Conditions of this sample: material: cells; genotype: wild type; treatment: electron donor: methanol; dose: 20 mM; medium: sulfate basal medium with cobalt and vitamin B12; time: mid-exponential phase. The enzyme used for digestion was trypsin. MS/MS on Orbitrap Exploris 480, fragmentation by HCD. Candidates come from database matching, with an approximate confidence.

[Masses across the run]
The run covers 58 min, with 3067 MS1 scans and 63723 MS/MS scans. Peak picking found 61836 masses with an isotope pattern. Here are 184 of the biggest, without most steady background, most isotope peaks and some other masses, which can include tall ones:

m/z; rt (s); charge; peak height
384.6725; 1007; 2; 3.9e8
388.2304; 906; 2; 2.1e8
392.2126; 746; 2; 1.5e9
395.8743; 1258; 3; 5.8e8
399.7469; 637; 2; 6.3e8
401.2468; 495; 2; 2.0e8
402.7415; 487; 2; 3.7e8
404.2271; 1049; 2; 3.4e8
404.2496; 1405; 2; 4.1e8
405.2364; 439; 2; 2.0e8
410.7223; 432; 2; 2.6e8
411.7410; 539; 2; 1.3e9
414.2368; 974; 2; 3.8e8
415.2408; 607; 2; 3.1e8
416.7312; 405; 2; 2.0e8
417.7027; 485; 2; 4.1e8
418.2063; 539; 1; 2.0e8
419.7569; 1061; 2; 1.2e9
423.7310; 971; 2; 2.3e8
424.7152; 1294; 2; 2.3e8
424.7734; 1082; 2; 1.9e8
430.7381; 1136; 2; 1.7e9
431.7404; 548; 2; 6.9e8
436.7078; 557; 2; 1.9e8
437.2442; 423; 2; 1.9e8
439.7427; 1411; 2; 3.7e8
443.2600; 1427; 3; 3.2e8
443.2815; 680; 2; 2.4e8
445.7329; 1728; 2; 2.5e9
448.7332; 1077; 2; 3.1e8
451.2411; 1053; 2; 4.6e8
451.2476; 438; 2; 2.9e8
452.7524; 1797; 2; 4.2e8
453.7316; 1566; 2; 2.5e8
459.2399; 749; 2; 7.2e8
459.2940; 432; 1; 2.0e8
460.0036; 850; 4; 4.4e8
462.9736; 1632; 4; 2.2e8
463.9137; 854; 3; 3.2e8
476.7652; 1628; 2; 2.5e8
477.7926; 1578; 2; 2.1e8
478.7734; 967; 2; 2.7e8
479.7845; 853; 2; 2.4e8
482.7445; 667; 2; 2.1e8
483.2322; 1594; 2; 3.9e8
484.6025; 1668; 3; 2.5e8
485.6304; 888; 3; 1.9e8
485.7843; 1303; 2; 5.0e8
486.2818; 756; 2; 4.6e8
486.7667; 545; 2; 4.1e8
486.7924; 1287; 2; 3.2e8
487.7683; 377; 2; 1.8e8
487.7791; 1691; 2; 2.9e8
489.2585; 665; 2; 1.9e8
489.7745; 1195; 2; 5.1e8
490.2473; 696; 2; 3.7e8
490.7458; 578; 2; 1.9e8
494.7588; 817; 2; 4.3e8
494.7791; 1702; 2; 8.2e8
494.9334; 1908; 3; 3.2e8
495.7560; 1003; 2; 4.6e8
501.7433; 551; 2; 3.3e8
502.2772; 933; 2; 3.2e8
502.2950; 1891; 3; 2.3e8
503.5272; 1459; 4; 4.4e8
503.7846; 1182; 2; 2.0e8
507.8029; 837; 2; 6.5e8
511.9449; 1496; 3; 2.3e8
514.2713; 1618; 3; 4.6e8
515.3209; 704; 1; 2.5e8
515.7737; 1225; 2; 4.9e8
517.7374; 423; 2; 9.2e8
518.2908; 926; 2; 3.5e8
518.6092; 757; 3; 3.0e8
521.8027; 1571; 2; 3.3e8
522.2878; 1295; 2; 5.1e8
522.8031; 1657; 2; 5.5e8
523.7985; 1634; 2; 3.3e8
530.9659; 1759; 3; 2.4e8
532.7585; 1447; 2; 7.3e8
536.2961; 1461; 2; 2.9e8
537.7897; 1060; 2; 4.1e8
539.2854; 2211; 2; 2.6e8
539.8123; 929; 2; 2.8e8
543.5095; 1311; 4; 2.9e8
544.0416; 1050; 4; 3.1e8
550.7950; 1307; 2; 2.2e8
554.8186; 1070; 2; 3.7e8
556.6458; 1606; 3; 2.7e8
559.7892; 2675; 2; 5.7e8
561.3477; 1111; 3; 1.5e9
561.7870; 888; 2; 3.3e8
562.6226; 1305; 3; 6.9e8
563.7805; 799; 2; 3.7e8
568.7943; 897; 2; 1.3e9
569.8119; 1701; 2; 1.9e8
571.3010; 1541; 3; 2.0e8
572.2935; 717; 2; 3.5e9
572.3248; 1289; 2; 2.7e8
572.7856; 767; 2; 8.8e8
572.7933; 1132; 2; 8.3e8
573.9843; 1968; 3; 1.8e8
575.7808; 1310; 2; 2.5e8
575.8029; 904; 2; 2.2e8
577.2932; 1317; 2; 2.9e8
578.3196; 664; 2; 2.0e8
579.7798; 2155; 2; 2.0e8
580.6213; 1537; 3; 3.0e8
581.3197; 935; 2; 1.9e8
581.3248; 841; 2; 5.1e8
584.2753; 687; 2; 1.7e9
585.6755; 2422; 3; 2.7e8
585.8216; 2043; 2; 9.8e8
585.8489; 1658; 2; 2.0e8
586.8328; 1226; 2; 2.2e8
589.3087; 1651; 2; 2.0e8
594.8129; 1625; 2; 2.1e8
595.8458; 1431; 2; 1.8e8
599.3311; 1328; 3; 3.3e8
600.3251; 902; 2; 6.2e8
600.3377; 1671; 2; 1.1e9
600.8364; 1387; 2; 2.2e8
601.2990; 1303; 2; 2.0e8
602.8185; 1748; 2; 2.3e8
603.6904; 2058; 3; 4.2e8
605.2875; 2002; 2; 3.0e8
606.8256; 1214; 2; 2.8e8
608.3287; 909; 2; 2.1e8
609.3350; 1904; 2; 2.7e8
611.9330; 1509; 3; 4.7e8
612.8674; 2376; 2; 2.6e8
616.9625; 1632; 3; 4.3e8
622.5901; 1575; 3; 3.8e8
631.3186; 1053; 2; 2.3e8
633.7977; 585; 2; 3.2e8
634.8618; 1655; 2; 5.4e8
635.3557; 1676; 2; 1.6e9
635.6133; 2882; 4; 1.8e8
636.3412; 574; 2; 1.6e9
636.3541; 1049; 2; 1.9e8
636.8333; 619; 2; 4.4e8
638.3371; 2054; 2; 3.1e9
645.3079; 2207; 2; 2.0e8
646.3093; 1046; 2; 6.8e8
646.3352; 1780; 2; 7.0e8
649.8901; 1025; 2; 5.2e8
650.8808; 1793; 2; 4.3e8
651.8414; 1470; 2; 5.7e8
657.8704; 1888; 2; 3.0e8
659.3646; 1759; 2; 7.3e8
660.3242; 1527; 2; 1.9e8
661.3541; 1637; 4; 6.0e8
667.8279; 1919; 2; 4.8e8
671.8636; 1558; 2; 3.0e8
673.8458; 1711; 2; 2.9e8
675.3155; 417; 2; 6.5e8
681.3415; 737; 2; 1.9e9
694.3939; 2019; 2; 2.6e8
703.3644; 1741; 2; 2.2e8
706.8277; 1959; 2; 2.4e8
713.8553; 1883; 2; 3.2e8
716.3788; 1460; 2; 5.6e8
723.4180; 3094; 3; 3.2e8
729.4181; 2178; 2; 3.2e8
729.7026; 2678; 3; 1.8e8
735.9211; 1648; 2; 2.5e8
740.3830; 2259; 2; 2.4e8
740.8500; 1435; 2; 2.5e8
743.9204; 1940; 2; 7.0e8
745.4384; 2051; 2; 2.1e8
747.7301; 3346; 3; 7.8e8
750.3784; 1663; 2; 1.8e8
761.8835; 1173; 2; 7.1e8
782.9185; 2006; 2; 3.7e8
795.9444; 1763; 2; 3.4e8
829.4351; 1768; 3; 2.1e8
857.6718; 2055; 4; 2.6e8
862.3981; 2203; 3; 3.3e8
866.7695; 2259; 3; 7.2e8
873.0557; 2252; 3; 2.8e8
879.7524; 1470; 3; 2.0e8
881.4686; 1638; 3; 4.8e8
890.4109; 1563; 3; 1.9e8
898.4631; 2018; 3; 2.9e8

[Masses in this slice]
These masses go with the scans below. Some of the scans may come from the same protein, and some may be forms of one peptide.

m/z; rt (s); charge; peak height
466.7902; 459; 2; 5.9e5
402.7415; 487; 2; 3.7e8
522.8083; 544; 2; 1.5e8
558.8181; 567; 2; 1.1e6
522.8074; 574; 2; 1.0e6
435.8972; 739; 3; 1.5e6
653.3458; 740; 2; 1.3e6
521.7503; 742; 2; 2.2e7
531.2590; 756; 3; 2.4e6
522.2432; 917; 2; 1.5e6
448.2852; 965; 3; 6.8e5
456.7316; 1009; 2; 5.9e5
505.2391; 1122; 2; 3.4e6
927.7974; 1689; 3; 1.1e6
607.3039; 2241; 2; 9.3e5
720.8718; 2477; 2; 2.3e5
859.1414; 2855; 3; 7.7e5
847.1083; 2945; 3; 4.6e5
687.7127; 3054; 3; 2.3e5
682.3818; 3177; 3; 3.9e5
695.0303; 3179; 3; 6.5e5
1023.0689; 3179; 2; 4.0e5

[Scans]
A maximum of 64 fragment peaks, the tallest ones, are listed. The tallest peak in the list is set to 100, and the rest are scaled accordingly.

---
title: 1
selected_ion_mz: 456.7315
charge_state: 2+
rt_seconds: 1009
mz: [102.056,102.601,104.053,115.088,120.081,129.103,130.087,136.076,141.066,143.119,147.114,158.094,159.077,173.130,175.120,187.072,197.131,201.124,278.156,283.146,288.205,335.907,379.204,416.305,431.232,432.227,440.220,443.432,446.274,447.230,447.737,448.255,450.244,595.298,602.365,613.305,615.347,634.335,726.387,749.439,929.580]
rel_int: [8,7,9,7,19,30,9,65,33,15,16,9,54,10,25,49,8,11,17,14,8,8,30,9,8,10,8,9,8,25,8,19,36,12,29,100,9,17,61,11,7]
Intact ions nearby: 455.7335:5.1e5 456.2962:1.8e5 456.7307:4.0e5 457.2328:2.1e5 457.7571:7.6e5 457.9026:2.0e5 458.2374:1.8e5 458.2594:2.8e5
Putative peptide: GEIYATMK, probability 0.99
Source protein: sulfate adenylyltransferase (sat, A0A4P6HMC6, Solidesulfovibrio carbinolicus)
Labelled peaks:
| m/z | ion |
|---|---|
| 102.056 | immonium E |
| 104.053 | immonium M |
| 129.103 | y1-H2O |
| 130.087 | y1-NH3 |
| 136.076 | immonium Y |
| 147.114 | y1 |
| 159.077 | a2 |
| 187.072 | b2 |
| 278.156 | y2 |
| 379.204 | y3 |
| 432.227 | y4-H2O |
| 450.244 | y4 |
| 595.298 | y5-H2O |
| 613.305 | y5 |
| 726.387 | y6 |

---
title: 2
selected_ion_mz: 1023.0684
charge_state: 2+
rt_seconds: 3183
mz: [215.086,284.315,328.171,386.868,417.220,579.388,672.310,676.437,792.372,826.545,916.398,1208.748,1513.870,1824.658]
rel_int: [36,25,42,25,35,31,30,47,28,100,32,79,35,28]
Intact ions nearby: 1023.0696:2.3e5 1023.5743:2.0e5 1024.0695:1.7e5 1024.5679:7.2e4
Putative peptide: MTLADGTFWPVPVVLAVTK, probability 0.60
Source protein: sulfate adenylyltransferase (sat, A0A4P6HMC6, Solidesulfovibrio carbinolicus), if the peptide is right
Labelled peaks:
| m/z | ion |
|---|---|
| 215.086 | b2-H2O |
| 328.171 | b3-H2O |
| 417.220 | b4 |
| 579.388 | internal PVVLAV |
| 672.310 | b7-H2O |
| 826.545 | y8 |
| 1208.748 | y11 |
| 1513.870 | y14 |

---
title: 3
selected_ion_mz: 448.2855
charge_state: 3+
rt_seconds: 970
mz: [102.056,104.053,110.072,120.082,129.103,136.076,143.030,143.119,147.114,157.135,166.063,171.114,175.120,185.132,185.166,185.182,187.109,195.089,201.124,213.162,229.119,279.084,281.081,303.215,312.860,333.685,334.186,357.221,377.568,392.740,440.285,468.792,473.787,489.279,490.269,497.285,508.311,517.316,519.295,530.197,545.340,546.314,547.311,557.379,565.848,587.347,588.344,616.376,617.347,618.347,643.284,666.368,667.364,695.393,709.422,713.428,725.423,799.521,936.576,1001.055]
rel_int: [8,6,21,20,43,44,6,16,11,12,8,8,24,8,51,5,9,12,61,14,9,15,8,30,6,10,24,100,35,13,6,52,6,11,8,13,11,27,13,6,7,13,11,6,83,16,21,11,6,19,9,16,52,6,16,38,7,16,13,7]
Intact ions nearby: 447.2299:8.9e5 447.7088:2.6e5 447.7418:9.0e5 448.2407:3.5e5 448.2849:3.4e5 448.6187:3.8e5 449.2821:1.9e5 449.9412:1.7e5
Putative peptide: LVPPHGGKGLVIR, probability 0.99
Source protein: sulfate adenylyltransferase (sat, A0A4P6HMC6, Solidesulfovibrio carbinolicus)
Labelled peaks:
| m/z | ion |
|---|---|
| 110.072 | immonium H |
| 175.120 | y1 |
| 185.166 | a2 |
| 213.162 | b2 |
| 377.568 | y11^3 |
| 468.792 | y9^2 |
| 517.316 | y10^2 |
| 557.379 | y5 |
| 565.848 | y11^2 |
| 799.521 | y8 |
| 936.576 | y9 |

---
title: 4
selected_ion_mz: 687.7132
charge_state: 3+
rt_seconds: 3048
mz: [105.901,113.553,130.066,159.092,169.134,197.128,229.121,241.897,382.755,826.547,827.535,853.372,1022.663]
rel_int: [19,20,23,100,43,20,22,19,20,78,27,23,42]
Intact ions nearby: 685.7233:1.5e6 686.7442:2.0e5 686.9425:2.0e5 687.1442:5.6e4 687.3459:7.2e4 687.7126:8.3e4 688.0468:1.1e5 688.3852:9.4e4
Putative peptide: M(ox)TLADGTFWPVPVVLAVTK, probability 0.60
Source protein: sulfate adenylyltransferase (sat, A0A4P6HMC6, Solidesulfovibrio carbinolicus), if the peptide is right
Labelled peaks:
| m/z | ion |
|---|---|
| 159.092 | immonium W |
| 169.134 | internal PV-CO |
| 197.128 | internal PV |
| 826.547 | y8 |
| 853.372 | b8 |
| 1022.663 | y10 |

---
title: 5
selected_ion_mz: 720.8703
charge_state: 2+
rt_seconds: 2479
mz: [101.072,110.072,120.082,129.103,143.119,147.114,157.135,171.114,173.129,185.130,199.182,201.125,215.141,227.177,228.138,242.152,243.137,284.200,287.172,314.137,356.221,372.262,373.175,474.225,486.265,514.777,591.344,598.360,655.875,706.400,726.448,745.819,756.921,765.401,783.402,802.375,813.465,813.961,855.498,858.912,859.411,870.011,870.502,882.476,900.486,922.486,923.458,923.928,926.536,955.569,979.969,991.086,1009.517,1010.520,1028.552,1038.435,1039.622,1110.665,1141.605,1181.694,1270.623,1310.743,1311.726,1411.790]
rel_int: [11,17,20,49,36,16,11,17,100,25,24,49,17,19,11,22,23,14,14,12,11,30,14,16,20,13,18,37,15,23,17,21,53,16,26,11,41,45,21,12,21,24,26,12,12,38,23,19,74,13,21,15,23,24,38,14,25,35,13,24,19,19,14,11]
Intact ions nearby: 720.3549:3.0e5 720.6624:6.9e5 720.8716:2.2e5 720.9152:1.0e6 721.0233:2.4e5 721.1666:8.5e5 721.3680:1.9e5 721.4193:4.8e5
Putative peptide: GIGGFSPLEGFMTK, probability 0.70
Source protein: sulfate adenylyltransferase (sat, A0A4P6HMC6, Solidesulfovibrio carbinolicus), if the peptide is right
Labelled peaks:
| m/z | ion |
|---|---|
| 120.082 | immonium F |
| 129.103 | y1-H2O |
| 143.119 | a2 |
| 147.114 | y1 |
| 171.114 | b2 |
| 228.138 | b3 |
| 922.486 | y8 |
| 1009.517 | y9 |
| 1010.520 | y9+i |
| 1270.623 | y12 |

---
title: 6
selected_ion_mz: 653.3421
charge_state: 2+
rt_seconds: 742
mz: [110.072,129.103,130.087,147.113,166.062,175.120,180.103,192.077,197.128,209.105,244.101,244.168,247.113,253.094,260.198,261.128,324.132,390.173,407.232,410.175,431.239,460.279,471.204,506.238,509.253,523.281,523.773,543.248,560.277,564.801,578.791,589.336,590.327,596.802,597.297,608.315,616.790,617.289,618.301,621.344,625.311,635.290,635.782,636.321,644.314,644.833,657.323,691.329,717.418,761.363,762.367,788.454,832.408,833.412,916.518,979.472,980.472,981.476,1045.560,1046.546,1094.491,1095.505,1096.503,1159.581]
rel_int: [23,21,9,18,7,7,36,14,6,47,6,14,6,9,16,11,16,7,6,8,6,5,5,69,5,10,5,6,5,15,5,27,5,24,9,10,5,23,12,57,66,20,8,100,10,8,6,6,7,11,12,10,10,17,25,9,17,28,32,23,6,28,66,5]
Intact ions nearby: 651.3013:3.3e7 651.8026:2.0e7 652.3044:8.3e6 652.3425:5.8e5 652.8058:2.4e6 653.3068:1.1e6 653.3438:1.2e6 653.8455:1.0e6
Putative peptide: LM(ox)EGAAKEAELK, probability 0.99
Source protein: sulfate adenylyltransferase (sat, A0A4P6HMC6, Solidesulfovibrio carbinolicus)
Labelled peaks:
| m/z | ion |
|---|---|
| 129.103 | y1-H2O |
| 130.087 | y1-NH3 |
| 147.113 | y1 |
| 197.128 | b2-CH4SO |
| 260.198 | y2 |
| 261.128 | b2 |
| 390.173 | b3 |
| 460.279 | y4 |
| 523.281 | y10^2 |
| 564.801 | y11-CH4SO^2 |
| 596.802 | y11^2 |
| 621.344 | precursor-CH4SO^2 |
| 644.833 | precursor-NH3^2 |
| 717.418 | y6 |
| 788.454 | y7 |
| 916.518 | y9 |
| 1045.560 | y10 |
| 1159.581 | b11 |

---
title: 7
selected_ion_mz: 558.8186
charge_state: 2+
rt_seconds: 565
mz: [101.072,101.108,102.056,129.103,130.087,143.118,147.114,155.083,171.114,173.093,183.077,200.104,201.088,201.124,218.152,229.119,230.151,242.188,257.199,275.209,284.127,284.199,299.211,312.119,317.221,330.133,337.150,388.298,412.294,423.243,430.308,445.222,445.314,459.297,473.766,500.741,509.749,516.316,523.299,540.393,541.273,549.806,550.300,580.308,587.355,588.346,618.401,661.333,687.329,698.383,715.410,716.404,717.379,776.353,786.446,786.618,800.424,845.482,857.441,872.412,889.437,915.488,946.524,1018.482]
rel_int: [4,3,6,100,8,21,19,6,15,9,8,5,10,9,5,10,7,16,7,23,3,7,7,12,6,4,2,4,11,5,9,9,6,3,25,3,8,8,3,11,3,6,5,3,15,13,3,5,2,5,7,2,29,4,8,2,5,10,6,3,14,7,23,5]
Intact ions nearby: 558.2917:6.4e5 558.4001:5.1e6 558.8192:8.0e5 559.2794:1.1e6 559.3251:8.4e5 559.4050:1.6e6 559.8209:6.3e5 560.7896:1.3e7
Putative peptide: AVTKEEAAGIK, probability 0.99
Source protein: sulfate adenylyltransferase (sat, A0A4P6HMC6, Solidesulfovibrio carbinolicus)
Labelled peaks:
| m/z | ion |
|---|---|
| 101.108 | immonium K |
| 102.056 | immonium E |
| 129.103 | y1-H2O |
| 130.087 | y1-NH3 |
| 143.118 | a2 |
| 147.114 | y1 |
| 171.114 | b2 |
| 200.104 | internal AAG |
| 230.151 | y5^2 |
| 242.188 | y2-H2O |
| 299.211 | y3-H2O |
| 312.119 | internal EEA-H2O |
| 317.221 | y3 |
| 330.133 | internal EEA |
| 423.243 | y8^2 |
| 459.297 | y5 |
| 473.766 | y9^2 |
| 523.299 | y10^2 |
| 550.300 | precursor-NH3^2 |
| 588.346 | y6 |
| 717.379 | y7 |
| 800.424 | b8 |
| 845.482 | y8 |
| 857.441 | b9 |
| 946.524 | y9 |

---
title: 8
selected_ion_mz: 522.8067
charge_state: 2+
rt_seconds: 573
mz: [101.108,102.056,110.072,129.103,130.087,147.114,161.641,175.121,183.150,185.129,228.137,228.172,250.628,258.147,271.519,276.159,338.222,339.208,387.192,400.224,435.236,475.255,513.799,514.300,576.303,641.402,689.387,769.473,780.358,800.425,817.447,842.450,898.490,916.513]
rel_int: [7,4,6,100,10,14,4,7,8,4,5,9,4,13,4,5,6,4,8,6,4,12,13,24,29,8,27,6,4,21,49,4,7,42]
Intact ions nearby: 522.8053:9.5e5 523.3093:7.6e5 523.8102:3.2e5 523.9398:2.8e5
Putative peptide: KVQITAQEK, probability 0.99
Source protein: sulfate adenylyltransferase (sat, A0A4P6HMC6, Solidesulfovibrio carbinolicus)
Labelled peaks:
| m/z | ion |
|---|---|
| 101.108 | a1 |
| 102.056 | immonium E |
| 129.103 | y1-H2O |
| 130.087 | y1-NH3 |
| 147.114 | y1 |
| 228.137 | internal VQ |
| 228.172 | b2 |
| 258.147 | y2-H2O |
| 276.159 | y2 |
| 338.222 | b3-H2O |
| 339.208 | b3-NH3 |
| 387.192 | y3-NH3 |
| 400.224 | y7-H2O^2 |
| 475.255 | y4 |
| 513.799 | precursor-H2O^2 |
| 514.300 | precursor-NH3^2 |
| 576.303 | y5 |
| 641.402 | b6 |
| 689.387 | y6 |
| 800.425 | y7-NH3 |
| 817.447 | y7 |
| 916.513 | y8 |

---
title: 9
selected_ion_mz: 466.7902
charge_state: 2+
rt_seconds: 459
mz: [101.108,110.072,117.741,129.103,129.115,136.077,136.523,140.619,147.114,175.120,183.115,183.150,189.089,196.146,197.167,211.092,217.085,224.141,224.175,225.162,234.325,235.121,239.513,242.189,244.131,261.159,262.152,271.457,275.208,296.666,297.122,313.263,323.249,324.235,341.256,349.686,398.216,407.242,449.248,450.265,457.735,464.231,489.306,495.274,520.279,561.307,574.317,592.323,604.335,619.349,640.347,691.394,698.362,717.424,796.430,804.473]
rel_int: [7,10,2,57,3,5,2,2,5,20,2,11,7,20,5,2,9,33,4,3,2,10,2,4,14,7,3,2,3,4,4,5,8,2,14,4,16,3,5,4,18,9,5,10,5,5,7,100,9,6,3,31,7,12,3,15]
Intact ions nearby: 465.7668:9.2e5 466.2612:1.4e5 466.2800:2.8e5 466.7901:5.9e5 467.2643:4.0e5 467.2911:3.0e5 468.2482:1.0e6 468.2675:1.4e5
Putative peptide: KLVPPHGGK, probability 0.99
Source protein: sulfate adenylyltransferase (sat, A0A4P6HMC6, Solidesulfovibrio carbinolicus)
Labelled peaks:
| m/z | ion |
|---|---|
| 101.108 | a1 |
| 110.072 | immonium H |
| 129.103 | y1-H2O |
| 147.114 | y1 |
| 224.175 | b2-H2O |
| 225.162 | b2-NH3 |
| 235.121 | internal PH |
| 242.189 | b2 |
| 244.131 | y3-NH3 |
| 261.159 | y3 |
| 296.666 | y6^2 |
| 313.263 | a3 |
| 323.249 | b3-H2O |
| 324.235 | b3-NH3 |
| 341.256 | b3 |
| 398.216 | y4 |
| 495.274 | y5 |
| 592.323 | y6 |
| 691.394 | y7 |
| 804.473 | y8 |

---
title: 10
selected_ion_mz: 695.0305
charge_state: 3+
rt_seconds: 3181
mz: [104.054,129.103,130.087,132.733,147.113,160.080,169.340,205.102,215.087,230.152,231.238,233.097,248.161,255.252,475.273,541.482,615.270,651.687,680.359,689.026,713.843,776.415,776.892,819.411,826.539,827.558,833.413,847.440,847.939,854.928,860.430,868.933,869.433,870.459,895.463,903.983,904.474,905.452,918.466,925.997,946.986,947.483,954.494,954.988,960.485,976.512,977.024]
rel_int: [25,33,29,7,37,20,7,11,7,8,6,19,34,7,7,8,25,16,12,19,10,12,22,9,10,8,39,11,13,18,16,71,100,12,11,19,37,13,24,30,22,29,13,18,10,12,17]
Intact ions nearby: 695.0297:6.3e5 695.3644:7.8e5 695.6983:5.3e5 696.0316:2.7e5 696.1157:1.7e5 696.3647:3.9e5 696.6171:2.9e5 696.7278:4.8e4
Putative peptide: MTLADGTFWPVPVVLAVTK plus a calcium ion in place of two protons (+37.947 Da), site not determined, probability 0.40
Source protein: sulfate adenylyltransferase (sat, A0A4P6HMC6, Solidesulfovibrio carbinolicus), if the peptide is right
Labelled peaks:
| m/z | ion |
|---|---|
| 104.054 | immonium M |
| 129.103 | y1-H2O |
| 130.087 | y1-NH3 |
| 147.113 | y1 |
| 205.102 | a2 |
| 215.087 | b2-H2O |
| 230.152 | y2-H2O |
| 233.097 | b2 |
| 248.161 | y2 |
| 689.026 | precursor-H2O^3 |
| 826.539 | y8 |
| 860.430 | y16-H2O^2 |
| 869.433 | y16^2 |
| 925.997 | y17^2 |
| 976.512 | y18^2 |

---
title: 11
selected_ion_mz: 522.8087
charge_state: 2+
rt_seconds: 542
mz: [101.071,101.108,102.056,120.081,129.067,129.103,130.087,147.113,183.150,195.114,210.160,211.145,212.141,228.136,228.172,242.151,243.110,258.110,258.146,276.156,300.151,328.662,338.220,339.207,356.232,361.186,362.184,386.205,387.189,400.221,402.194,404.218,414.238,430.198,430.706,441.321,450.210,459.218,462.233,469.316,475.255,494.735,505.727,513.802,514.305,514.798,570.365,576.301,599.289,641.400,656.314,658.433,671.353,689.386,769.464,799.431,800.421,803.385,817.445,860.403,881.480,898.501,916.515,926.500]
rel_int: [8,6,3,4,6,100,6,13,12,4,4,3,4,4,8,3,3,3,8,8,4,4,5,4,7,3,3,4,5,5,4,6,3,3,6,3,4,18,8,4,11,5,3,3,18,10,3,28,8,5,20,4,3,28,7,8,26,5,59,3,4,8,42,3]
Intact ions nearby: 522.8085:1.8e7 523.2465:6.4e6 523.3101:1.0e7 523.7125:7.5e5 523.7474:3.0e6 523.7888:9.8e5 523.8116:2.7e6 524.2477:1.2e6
The same precursor as scan 8. Shared peaks include scan 8's b6, y1, y2, y4, y5, y6, y7 and y8.
Putative peptide: KVQITAQEK, probability 0.99
Source protein: sulfate adenylyltransferase (sat, A0A4P6HMC6, Solidesulfovibrio carbinolicus)
Labelled peaks:
| m/z | ion |
|---|---|
| 101.071 | immonium Q |
| 101.108 | a1 |
| 102.056 | immonium E |
| 129.103 | y1-H2O |
| 130.087 | y1-NH3 |
| 147.113 | y1 |
| 210.160 | b2-H2O |
| 211.145 | b2-NH3 |
| 228.136 | internal VQ |
| 228.172 | b2 |
| 242.151 | internal QI |
| 258.110 | internal QE |
| 258.146 | y2-H2O |
| 276.156 | y2 |
| 338.220 | b3-H2O |
| 339.207 | b3-NH3 |
| 356.232 | b3 |
| 386.205 | y3-H2O |
| 387.189 | y3-NH3 |
| 400.221 | y7-H2O^2 |
| 404.218 | y3 |
| 414.238 | internal QITA |
| 430.198 | internal TAQE |
| 441.321 | a4 |
| 469.316 | b4 |
| 475.255 | y4 |
| 513.802 | precursor-H2O^2 |
| 570.365 | b5 |
| 576.301 | y5 |
| 641.400 | b6 |
| 689.386 | y6 |
| 769.464 | b7 |
| 799.431 | y7-H2O |
| 800.421 | y7-NH3 |
| 817.445 | y7 |
| 881.480 | b8-NH3 |
| 898.501 | b8 |
| 916.515 | y8 |
Probably co-isolated: GAGGFGHTGRE, charge 2, m/z 523.25; its peaks: b2 129.067, b4 243.110, y3 361.186, y4 462.233, y5 599.289, y6 656.314, y7 803.385, y8 860.403

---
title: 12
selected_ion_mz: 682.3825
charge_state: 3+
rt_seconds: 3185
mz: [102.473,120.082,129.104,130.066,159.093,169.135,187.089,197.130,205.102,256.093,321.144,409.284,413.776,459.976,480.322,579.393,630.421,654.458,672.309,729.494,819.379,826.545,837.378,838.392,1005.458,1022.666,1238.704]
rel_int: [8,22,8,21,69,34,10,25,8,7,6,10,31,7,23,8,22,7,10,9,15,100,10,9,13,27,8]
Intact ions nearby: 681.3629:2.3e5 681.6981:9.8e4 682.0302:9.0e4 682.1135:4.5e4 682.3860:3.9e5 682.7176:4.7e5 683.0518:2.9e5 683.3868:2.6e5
Putative peptide: MTLADGTFWPVPVVLAVTK, probability 0.90
Source protein: sulfate adenylyltransferase (sat, A0A4P6HMC6, Solidesulfovibrio carbinolicus)
Labelled peaks:
| m/z | ion |
|---|---|
| 120.082 | immonium F |
| 129.104 | y1-H2O |
| 159.093 | immonium W |
| 169.135 | internal PV-CO |
| 197.130 | internal PV |
| 205.102 | a2 |
| 409.284 | internal PVVL |
| 413.776 | y8^2 |
| 480.322 | internal PVVLA |
| 579.393 | internal PVVLAV |
| 630.421 | y6 |
| 672.309 | b7-H2O |
| 729.494 | y7 |
| 819.379 | b8-H2O |
| 826.545 | y8 |
| 837.378 | b8 |
| 1005.458 | b9-H2O |
| 1022.666 | y10 |

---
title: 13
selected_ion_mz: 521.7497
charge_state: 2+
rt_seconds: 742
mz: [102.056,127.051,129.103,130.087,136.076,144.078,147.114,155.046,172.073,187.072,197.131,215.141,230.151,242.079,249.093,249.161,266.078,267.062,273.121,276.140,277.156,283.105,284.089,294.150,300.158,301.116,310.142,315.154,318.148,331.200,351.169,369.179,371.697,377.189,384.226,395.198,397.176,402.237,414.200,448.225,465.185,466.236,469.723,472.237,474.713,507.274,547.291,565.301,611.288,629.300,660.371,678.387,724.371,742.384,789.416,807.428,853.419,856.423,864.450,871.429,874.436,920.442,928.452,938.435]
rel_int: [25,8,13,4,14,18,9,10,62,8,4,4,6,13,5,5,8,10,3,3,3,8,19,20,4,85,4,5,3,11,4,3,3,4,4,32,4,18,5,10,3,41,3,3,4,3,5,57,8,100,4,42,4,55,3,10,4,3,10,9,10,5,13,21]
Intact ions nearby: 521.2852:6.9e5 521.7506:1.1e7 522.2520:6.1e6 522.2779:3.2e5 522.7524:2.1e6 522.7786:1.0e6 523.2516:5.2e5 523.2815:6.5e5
Putative peptide: NGEIYATM(ox)K, probability 0.99
Source protein: sulfate adenylyltransferase (sat, A0A4P6HMC6, Solidesulfovibrio carbinolicus)
Labelled peaks:
| m/z | ion |
|---|---|
| 102.056 | immonium E |
| 129.103 | y1-H2O |
| 130.087 | y1-NH3 |
| 136.076 | immonium Y |
| 144.078 | a2 |
| 147.114 | y1 |
| 155.046 | b2-NH3 |
| 172.073 | b2 |
| 187.072 | internal GE |
| 230.151 | y2-CH4SO |
| 249.093 | internal TM(ox) |
| 249.161 | internal IY-CO |
| 273.121 | a3 |
| 276.140 | y2-H2O |
| 277.156 | internal IY |
| 283.105 | b3-H2O |
| 284.089 | b3-NH3 |
| 294.150 | y2 |
| 300.158 | internal GEI |
| 301.116 | b3 |
| 315.154 | y5^2 |
| 331.200 | y3-CH4SO |
| 371.697 | y6^2 |
| 377.189 | y3-H2O |
| 395.198 | y3 |
| 397.176 | b4-NH3 |
| 402.237 | y4-CH4SO |
| 414.200 | b4 |
| 448.225 | y4-H2O |
| 466.236 | y4 |
| 565.301 | y5-CH4SO |
| 611.288 | y5-H2O |
| 629.300 | y5 |
| 678.387 | y6-CH4SO |
| 724.371 | y6-H2O |
| 742.384 | y6 |
| 807.428 | y7-CH4SO |
| 853.419 | y7-H2O |
| 864.450 | y8-CH4SO |
| 871.429 | y7 |
| 928.452 | y8 |

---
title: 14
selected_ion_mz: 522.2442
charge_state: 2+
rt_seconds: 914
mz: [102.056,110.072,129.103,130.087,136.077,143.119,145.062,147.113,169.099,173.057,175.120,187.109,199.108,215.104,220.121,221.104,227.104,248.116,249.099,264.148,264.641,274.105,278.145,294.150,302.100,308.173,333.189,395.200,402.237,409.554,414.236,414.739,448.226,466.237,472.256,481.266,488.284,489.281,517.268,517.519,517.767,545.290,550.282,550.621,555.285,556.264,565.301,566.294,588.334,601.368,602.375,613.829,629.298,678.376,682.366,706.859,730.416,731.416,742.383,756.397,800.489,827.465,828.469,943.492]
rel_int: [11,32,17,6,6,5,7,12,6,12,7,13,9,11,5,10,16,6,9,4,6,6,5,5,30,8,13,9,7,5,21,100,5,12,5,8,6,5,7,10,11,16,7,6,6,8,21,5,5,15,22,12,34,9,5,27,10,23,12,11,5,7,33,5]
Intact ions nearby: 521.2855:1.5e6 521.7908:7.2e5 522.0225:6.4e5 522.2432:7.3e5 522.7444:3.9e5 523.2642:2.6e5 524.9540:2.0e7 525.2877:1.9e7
Compared with scan 13, this peptide measures about 0.99 Da heavier. The peaks in common include that scan's y1, y2, y3, y4, y5 and y6. Moved by the same mass: that scan's b2 to 173.057, b3 to 302.100.
Putative peptide: N(deam)GEIYATM(ox)K, probability 0.98
Source protein: sulfate adenylyltransferase (sat, A0A4P6HMC6, Solidesulfovibrio carbinolicus)
Labelled peaks:
| m/z | ion |
|---|---|
| 102.056 | immonium E |
| 129.103 | y1-H2O |
| 130.087 | y1-NH3 |
| 136.077 | immonium Y |
| 145.062 | a2 |
| 147.113 | y1 |
| 173.057 | b2 |
| 274.105 | a3 |
| 294.150 | y2 |
| 302.100 | b3 |
| 395.200 | y3 |
| 402.237 | y4-CH4SO |
| 448.226 | y4-H2O |
| 466.237 | y4 |
| 565.301 | y5-CH4SO |
| 629.298 | y5 |
| 742.383 | y6 |

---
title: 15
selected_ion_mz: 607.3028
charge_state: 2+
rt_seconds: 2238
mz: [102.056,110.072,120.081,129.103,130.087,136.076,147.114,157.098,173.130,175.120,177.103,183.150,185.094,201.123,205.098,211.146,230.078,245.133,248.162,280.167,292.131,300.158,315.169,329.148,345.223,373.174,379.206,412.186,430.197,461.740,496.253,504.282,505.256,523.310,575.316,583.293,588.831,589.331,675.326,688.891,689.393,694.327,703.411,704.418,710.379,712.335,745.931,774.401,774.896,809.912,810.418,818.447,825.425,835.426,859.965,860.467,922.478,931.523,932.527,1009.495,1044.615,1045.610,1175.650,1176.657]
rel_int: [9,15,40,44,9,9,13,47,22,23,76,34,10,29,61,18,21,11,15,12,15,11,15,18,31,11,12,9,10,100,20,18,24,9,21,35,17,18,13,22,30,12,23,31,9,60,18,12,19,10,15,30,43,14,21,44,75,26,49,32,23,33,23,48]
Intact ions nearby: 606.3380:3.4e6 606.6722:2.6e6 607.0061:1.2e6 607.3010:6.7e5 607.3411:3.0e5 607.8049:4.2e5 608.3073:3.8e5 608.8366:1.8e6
Putative peptide: GFSPLEGFMTK, probability 0.99
Source protein: sulfate adenylyltransferase (sat, A0A4P6HMC6, Solidesulfovibrio carbinolicus)
Labelled peaks:
| m/z | ion |
|---|---|
| 102.056 | immonium E |
| 120.081 | immonium F |
| 129.103 | y1-H2O |
| 130.087 | y1-NH3 |
| 147.114 | y1 |
| 177.103 | a2 |
| 205.098 | b2 |
| 248.162 | y2 |
| 292.131 | b3 |
| 300.158 | internal LEG |
| 379.206 | y3 |
| 461.740 | y8^2 |
| 496.253 | y9-H2O^2 |
| 505.256 | y9^2 |
| 583.293 | y5 |
| 694.327 | y6-H2O |
| 712.335 | y6 |
| 825.425 | y7 |
| 922.478 | y8 |
| 1009.495 | y9 |

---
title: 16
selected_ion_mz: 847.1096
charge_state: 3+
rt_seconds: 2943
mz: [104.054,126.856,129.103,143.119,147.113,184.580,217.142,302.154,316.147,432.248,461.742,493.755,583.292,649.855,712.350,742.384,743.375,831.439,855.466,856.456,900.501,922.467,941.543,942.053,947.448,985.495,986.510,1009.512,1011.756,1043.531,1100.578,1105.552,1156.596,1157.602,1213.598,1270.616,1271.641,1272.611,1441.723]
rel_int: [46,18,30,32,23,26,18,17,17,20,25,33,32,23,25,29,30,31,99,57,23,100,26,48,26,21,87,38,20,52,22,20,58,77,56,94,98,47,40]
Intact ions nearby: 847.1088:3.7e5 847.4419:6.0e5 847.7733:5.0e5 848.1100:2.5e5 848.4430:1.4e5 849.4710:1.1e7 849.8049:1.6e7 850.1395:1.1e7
Relative to scan 15, the neutral mass is about 1325.72 Da heavier. The peaks in common include that scan's y1, y5, y8, y8^2 and y9.
Putative peptide: AQEKGDLIMIGIGGFSPLEGFMTK, probability 0.90
Source protein: sulfate adenylyltransferase (sat, A0A4P6HMC6, Solidesulfovibrio carbinolicus)
Labelled peaks:
| m/z | ion |
|---|---|
| 104.054 | immonium M |
| 129.103 | y1-H2O |
| 147.113 | y1 |
| 302.154 | internal MIG |
| 461.742 | y8^2 |
| 493.755 | b9^2 |
| 583.292 | y5 |
| 712.350 | y14-NH3^2 |
| 742.384 | b7 |
| 855.466 | b8 |
| 922.467 | y8 |
| 986.510 | b9 |
| 1009.512 | y9 |
| 1156.596 | b11 |
| 1157.602 | b11+i |
| 1213.598 | y11 |
| 1270.616 | y12 |

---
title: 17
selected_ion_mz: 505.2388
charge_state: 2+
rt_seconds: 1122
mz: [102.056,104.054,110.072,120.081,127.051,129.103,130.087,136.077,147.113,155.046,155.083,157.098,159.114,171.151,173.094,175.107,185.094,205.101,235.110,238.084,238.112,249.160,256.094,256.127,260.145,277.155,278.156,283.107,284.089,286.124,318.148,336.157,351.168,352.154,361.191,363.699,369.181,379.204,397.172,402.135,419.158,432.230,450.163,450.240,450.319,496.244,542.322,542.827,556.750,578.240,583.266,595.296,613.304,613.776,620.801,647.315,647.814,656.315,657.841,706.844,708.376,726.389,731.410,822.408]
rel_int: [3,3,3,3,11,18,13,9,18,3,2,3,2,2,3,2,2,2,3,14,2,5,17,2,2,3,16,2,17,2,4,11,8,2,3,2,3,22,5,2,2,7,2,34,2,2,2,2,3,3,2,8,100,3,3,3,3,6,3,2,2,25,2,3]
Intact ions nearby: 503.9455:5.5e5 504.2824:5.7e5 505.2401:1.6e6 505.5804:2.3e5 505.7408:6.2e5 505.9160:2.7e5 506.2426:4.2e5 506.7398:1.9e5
Against scan 1, the neutral mass is about 97.01 Da heavier. Shared peaks include scan 1's y1, y2, y3, y4, y5 and y6. Shifted by that mass: that scan's b2 to 284.089 (b3 here).
Putative peptide: N(-nh3)GEIYATMK, probability 0.70
Source protein: sulfate adenylyltransferase (sat, A0A4P6HMC6, Solidesulfovibrio carbinolicus), if the peptide is right
Labelled peaks:
| m/z | ion |
|---|---|
| 102.056 | immonium E |
| 104.054 | immonium M |
| 127.051 | a2 |
| 129.103 | y1-H2O |
| 130.087 | y1-NH3 |
| 136.077 | immonium Y |
| 147.113 | y1 |
| 155.046 | b2 |
| 155.083 | internal AT-H2O |
| 173.094 | internal AT |
| 235.110 | internal YA |
| 249.160 | internal IY-CO |
| 256.094 | a3 |
| 260.145 | y2-H2O |
| 277.155 | internal IY |
| 278.156 | y2 |
| 284.089 | b3 |
| 318.148 | internal YAT-H2O |
| 336.157 | internal YAT |
| 361.191 | y3-H2O |
| 363.699 | y6^2 |
| 369.181 | a4 |
| 379.204 | y3 |
| 397.172 | b4 |
| 432.230 | y4-H2O |
| 450.240 | y4 |
| 595.296 | y5-H2O |
| 613.304 | y5 |
| 708.376 | y6-H2O |
| 726.389 | y6 |

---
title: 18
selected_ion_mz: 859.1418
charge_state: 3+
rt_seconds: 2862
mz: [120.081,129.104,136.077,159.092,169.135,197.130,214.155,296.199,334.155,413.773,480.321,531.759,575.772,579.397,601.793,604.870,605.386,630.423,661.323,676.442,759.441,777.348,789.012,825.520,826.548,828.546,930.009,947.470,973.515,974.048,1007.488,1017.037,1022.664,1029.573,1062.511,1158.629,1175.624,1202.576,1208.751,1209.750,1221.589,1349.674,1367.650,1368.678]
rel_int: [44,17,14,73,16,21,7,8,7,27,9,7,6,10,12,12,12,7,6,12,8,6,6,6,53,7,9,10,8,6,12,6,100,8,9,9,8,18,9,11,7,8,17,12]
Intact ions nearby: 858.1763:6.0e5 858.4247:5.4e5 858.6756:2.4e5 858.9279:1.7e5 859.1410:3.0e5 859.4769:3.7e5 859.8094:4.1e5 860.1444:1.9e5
Compared with scan 12, the neutral mass is about 530.28 Da heavier. The peaks in common include scan 12's y6, y8, y8^2 and y10. Shifted by that mass: that scan's b8 to 1367.650 (b13 here).
Putative peptide: SSVEKMTLADGTFWPVPVVLAVTK, probability 0.90
Source protein: sulfate adenylyltransferase (sat, A0A4P6HMC6, Solidesulfovibrio carbinolicus)
Labelled peaks:
| m/z | ion |
|---|---|
| 120.081 | immonium F |
| 129.104 | y1-H2O |
| 159.092 | immonium W |
| 169.135 | internal PV-CO |
| 197.130 | internal PV |
| 296.199 | internal VPV |
| 334.155 | internal FW |
| 413.773 | y8^2 |
| 480.321 | internal PVVLA |
| 531.759 | b10^2 |
| 601.793 | b12-H2O^2 |
| 604.870 | y11^2 |
| 630.423 | y6 |
| 826.548 | y8 |
| 947.470 | b9 |
| 1022.664 | y10 |
| 1062.511 | b10 |
| 1202.576 | b12-H2O |
| 1208.751 | y11 |
| 1209.750 | y11+i |
| 1367.650 | b13 |

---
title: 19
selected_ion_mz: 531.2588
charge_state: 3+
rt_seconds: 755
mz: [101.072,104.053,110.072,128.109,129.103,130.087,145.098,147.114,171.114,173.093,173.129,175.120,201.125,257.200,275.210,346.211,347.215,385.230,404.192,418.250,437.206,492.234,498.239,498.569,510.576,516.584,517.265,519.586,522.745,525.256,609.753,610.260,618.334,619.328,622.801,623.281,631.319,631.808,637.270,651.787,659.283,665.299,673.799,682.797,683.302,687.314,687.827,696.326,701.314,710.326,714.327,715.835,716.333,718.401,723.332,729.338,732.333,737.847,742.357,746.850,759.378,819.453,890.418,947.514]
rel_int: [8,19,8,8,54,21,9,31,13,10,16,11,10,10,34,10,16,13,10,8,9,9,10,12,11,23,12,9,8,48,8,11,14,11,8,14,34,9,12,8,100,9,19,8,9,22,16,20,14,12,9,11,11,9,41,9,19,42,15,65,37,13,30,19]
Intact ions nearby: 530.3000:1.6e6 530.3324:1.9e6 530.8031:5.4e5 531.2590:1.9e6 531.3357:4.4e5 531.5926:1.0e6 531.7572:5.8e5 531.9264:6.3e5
Putative peptide: VTEKYELTEADKK + a calcium ion in place of two protons (+37.947 Da) (site open), probability 0.40
Source protein: sulfate adenylyltransferase (sat, A0A4P6HMC6, Solidesulfovibrio carbinolicus), if the peptide is right
Labelled peaks:
| m/z | ion |
|---|---|
| 129.103 | y1-H2O |
| 130.087 | y1-NH3 |
| 147.114 | y1 |
| 173.129 | a2 |
| 201.125 | b2 |
| 257.200 | y2-H2O |
| 275.210 | y2 |
| 498.239 | y12^3 |
| 498.569 | y12^3+i |
| 525.256 | precursor-H2O^3 |
| 687.314 | y11-H2O^2 |
| 696.326 | y11^2 |
| 714.327 | b12-H2O^2 |
| 723.332 | b12^2 |
| 737.847 | y12-H2O^2 |
| 746.850 | y12^2 |

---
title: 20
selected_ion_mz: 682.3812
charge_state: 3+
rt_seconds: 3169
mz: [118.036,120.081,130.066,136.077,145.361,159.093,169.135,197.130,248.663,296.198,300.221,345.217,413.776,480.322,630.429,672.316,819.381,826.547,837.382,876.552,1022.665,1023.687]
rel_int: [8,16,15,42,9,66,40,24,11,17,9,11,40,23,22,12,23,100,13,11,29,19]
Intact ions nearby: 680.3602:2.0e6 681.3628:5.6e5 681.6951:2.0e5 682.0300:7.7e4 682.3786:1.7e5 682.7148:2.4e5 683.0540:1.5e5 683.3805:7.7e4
The same precursor as scan 12 and at about the same time. Recurring here: scan 12's b8, y6, y8, y8^2 and y10.
Putative peptide: MTLADGTFWPVPVVLAVTK, probability 0.60
Source protein: sulfate adenylyltransferase (sat, A0A4P6HMC6, Solidesulfovibrio carbinolicus), if the peptide is right
Labelled peaks:
| m/z | ion |
|---|---|
| 120.081 | immonium F |
| 159.093 | immonium W |
| 169.135 | internal PV-CO |
| 197.130 | internal PV |
| 296.198 | internal VPV |
| 413.776 | y8^2 |
| 480.322 | internal PVVLA |
| 630.429 | y6 |
| 672.316 | b7-H2O |
| 819.381 | b8-H2O |
| 826.547 | y8 |
| 837.382 | b8 |
| 1022.665 | y10 |

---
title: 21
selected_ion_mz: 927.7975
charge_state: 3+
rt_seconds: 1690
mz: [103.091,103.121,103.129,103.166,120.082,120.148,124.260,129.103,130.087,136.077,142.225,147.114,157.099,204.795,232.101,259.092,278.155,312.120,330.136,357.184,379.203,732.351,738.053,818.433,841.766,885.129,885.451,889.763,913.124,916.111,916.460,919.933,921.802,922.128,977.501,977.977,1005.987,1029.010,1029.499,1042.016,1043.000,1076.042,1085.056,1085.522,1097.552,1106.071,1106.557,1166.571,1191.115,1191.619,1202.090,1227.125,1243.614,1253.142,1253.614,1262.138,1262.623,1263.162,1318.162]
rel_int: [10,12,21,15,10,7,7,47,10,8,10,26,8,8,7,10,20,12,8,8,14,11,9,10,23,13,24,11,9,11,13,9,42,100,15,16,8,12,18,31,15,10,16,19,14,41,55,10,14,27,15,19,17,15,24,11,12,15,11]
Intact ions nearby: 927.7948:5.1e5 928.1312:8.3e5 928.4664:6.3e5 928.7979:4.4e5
Compared with scan 1, the neutral mass is about 1868.92 Da heavier. The peaks in common include scan 1's y1, y2 and y3.
Putative peptide: EEAAGIKEGEEITLERNGEIYATMK, probability 0.90
Source protein: sulfate adenylyltransferase (sat, A0A4P6HMC6, Solidesulfovibrio carbinolicus)
Labelled peaks:
| m/z | ion |
|---|---|
| 129.103 | y1-H2O |
| 130.087 | y1-NH3 |
| 136.077 | immonium Y |
| 147.114 | y1 |
| 259.092 | b2 |
| 278.155 | y2 |
| 312.120 | b3-H2O |
| 330.136 | b3 |
| 379.203 | y3 |
| 841.766 | y23^3 |
| 885.451 | b9 |
| 921.802 | precursor-H2O^3 |
| 922.128 | precursor-NH3^3 |
| 977.501 | y17^2 |
| 1042.016 | y18^2 |
| 1076.042 | b20-H2O^2 |
| 1085.056 | b20^2 |
| 1097.552 | y19-NH3^2 |
| 1106.071 | y19^2 |
| 1166.571 | b21^2 |
| 1191.115 | y21^2 |
| 1191.619 | y21^2+i |
| 1202.090 | b22^2 |
| 1243.614 | b23-H2O^2 |
| 1253.142 | y23-H2O^2 |
| 1253.614 | y23-NH3^2 |
| 1262.138 | y23^2 |
| 1318.162 | y24-NH3^2 |

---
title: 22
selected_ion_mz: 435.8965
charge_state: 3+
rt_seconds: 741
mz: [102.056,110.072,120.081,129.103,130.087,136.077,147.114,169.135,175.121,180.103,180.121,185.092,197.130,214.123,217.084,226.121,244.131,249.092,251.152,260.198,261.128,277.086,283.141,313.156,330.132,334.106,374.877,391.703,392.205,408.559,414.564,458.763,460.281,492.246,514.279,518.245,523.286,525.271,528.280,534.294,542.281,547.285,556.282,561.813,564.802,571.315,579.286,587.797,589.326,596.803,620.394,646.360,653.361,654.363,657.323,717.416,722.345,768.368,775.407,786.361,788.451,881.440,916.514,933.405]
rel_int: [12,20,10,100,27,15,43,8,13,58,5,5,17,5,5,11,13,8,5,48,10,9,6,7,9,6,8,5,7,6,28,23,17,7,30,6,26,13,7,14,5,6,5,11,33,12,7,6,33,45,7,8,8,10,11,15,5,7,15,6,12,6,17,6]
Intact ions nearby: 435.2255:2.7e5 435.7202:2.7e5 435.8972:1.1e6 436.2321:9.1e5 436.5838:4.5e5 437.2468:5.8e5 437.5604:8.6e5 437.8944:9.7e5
The same neutral mass as scan 6, at another charge and at about the same time. The peaks in common include scan 6's y1, y2, y4, y6, y7, y9, y10^2 and y11^2.
Putative peptide: LM(ox)EGAAKEAELK, probability 0.99
Source protein: sulfate adenylyltransferase (sat, A0A4P6HMC6, Solidesulfovibrio carbinolicus)
Labelled peaks:
| m/z | ion |
|---|---|
| 102.056 | immonium E |
| 129.103 | y1-H2O |
| 130.087 | y1-NH3 |
| 147.114 | y1 |
| 197.130 | b2-CH4SO |
| 260.198 | y2 |
| 261.128 | b2 |
| 330.132 | internal EAE |
| 334.106 | internal M(ox)EG |
| 414.564 | precursor-CH4SO^3 |
| 458.763 | y9^2 |
| 460.281 | y4 |
| 514.279 | y10-H2O^2 |
| 523.286 | y10^2 |
| 525.271 | b6-CH4SO |
| 564.802 | y11-CH4SO^2 |
| 571.315 | y5-H2O |
| 587.797 | y11-H2O^2 |
| 589.326 | y5 |
| 596.803 | y11^2 |
| 717.416 | y6 |
| 788.451 | y7 |
| 916.514 | y9 |

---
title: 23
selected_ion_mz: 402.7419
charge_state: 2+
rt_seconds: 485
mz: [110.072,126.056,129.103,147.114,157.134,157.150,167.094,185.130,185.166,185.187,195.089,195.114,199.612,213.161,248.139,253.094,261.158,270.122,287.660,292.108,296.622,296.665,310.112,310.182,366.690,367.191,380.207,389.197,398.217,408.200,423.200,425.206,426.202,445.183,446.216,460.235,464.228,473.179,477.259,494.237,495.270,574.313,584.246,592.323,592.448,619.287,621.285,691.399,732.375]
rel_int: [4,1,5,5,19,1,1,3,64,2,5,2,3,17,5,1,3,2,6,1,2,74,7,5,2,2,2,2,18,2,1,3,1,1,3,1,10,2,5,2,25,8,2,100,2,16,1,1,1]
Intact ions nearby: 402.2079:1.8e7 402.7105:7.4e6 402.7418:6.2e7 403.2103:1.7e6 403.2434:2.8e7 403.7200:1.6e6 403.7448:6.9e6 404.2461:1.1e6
Against scan 9, the neutral mass is about 128.10 Da lighter. The peaks in common include scan 9's y1, y3, y4, y5, y6, y6^2 and y7. Shifted by that mass: scan 9's b3 to 213.161 (b2 here).
Putative peptide: LVPPHGGK, probability 0.99
Source protein: sulfate adenylyltransferase (sat, A0A4P6HMC6, Solidesulfovibrio carbinolicus)
Labelled peaks:
| m/z | ion |
|---|---|
| 110.072 | immonium H |
| 129.103 | y1-H2O |
| 147.114 | y1 |
| 167.094 | internal HG-CO |
| 185.166 | a2 |
| 195.089 | internal HG |
| 195.114 | internal PP |
| 199.612 | y4^2 |
| 213.161 | b2 |
| 248.139 | y5^2 |
| 261.158 | y3 |
| 296.665 | y6^2 |
| 380.207 | y4-H2O |
| 389.197 | internal PPHG |
| 398.217 | y4 |
| 446.216 | internal PPHGG |
| 495.270 | y5 |
| 592.323 | y6 |
| 691.399 | y7 |
Probably co-isolated: AIGHDYK, charge 2, m/z 402.21; its peaks: b2 185.130, y3 425.206, b5 494.237, y5 619.287, y6 732.375

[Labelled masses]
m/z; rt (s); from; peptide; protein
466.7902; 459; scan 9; KLVPPHGGK; sat
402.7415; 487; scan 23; LVPPHGGK; sat
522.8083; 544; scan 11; KVQITAQEK; sat
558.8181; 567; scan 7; AVTKEEAAGIK; sat
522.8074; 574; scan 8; KVQITAQEK; sat
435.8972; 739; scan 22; LM(ox)EGAAKEAELK; sat
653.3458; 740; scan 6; LM(ox)EGAAKEAELK; sat
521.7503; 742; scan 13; NGEIYATM(ox)K; sat
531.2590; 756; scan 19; VTEKYELTEADKK plus a calcium ion in place of two protons (+37.947 Da), site not determined (only a guess); sat, if the peptide is right
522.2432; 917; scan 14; N(deam)GEIYATM(ox)K; sat
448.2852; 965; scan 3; LVPPHGGKGLVIR; sat
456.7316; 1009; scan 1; GEIYATMK; sat
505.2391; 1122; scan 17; N(-nh3)GEIYATMK (uncertain); sat, if the peptide is right
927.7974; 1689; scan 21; EEAAGIKEGEEITLERNGEIYATMK; sat
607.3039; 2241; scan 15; GFSPLEGFMTK; sat
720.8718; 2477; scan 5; GIGGFSPLEGFMTK (uncertain); sat, if the peptide is right
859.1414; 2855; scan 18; SSVEKMTLADGTFWPVPVVLAVTK; sat
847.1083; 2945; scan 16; AQEKGDLIMIGIGGFSPLEGFMTK; sat
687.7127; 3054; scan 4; M(ox)TLADGTFWPVPVVLAVTK (uncertain); sat, if the peptide is right
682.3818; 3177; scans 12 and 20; MTLADGTFWPVPVVLAVTK; sat
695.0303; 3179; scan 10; MTLADGTFWPVPVVLAVTK + a calcium ion in place of two protons (+37.947 Da) (site open) (only a guess); sat, if the peptide is right
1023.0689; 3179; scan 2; MTLADGTFWPVPVVLAVTK (uncertain); sat, if the peptide is right

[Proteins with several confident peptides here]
- Scans 1, 3, 6, 7, 8, 9, 11, 12, 13, 14, 15, 16, 18, 21, 22 and 23: 13 peptides of sulfate adenylyltransferase (sat, A0A4P6HMC6, Solidesulfovibrio carbinolicus). These scans cover residues 3-28, 35-63 and 68-116 of its 430 residues. Scans 2, 4, 5, 10, 17, 19 and 20 may belong here too.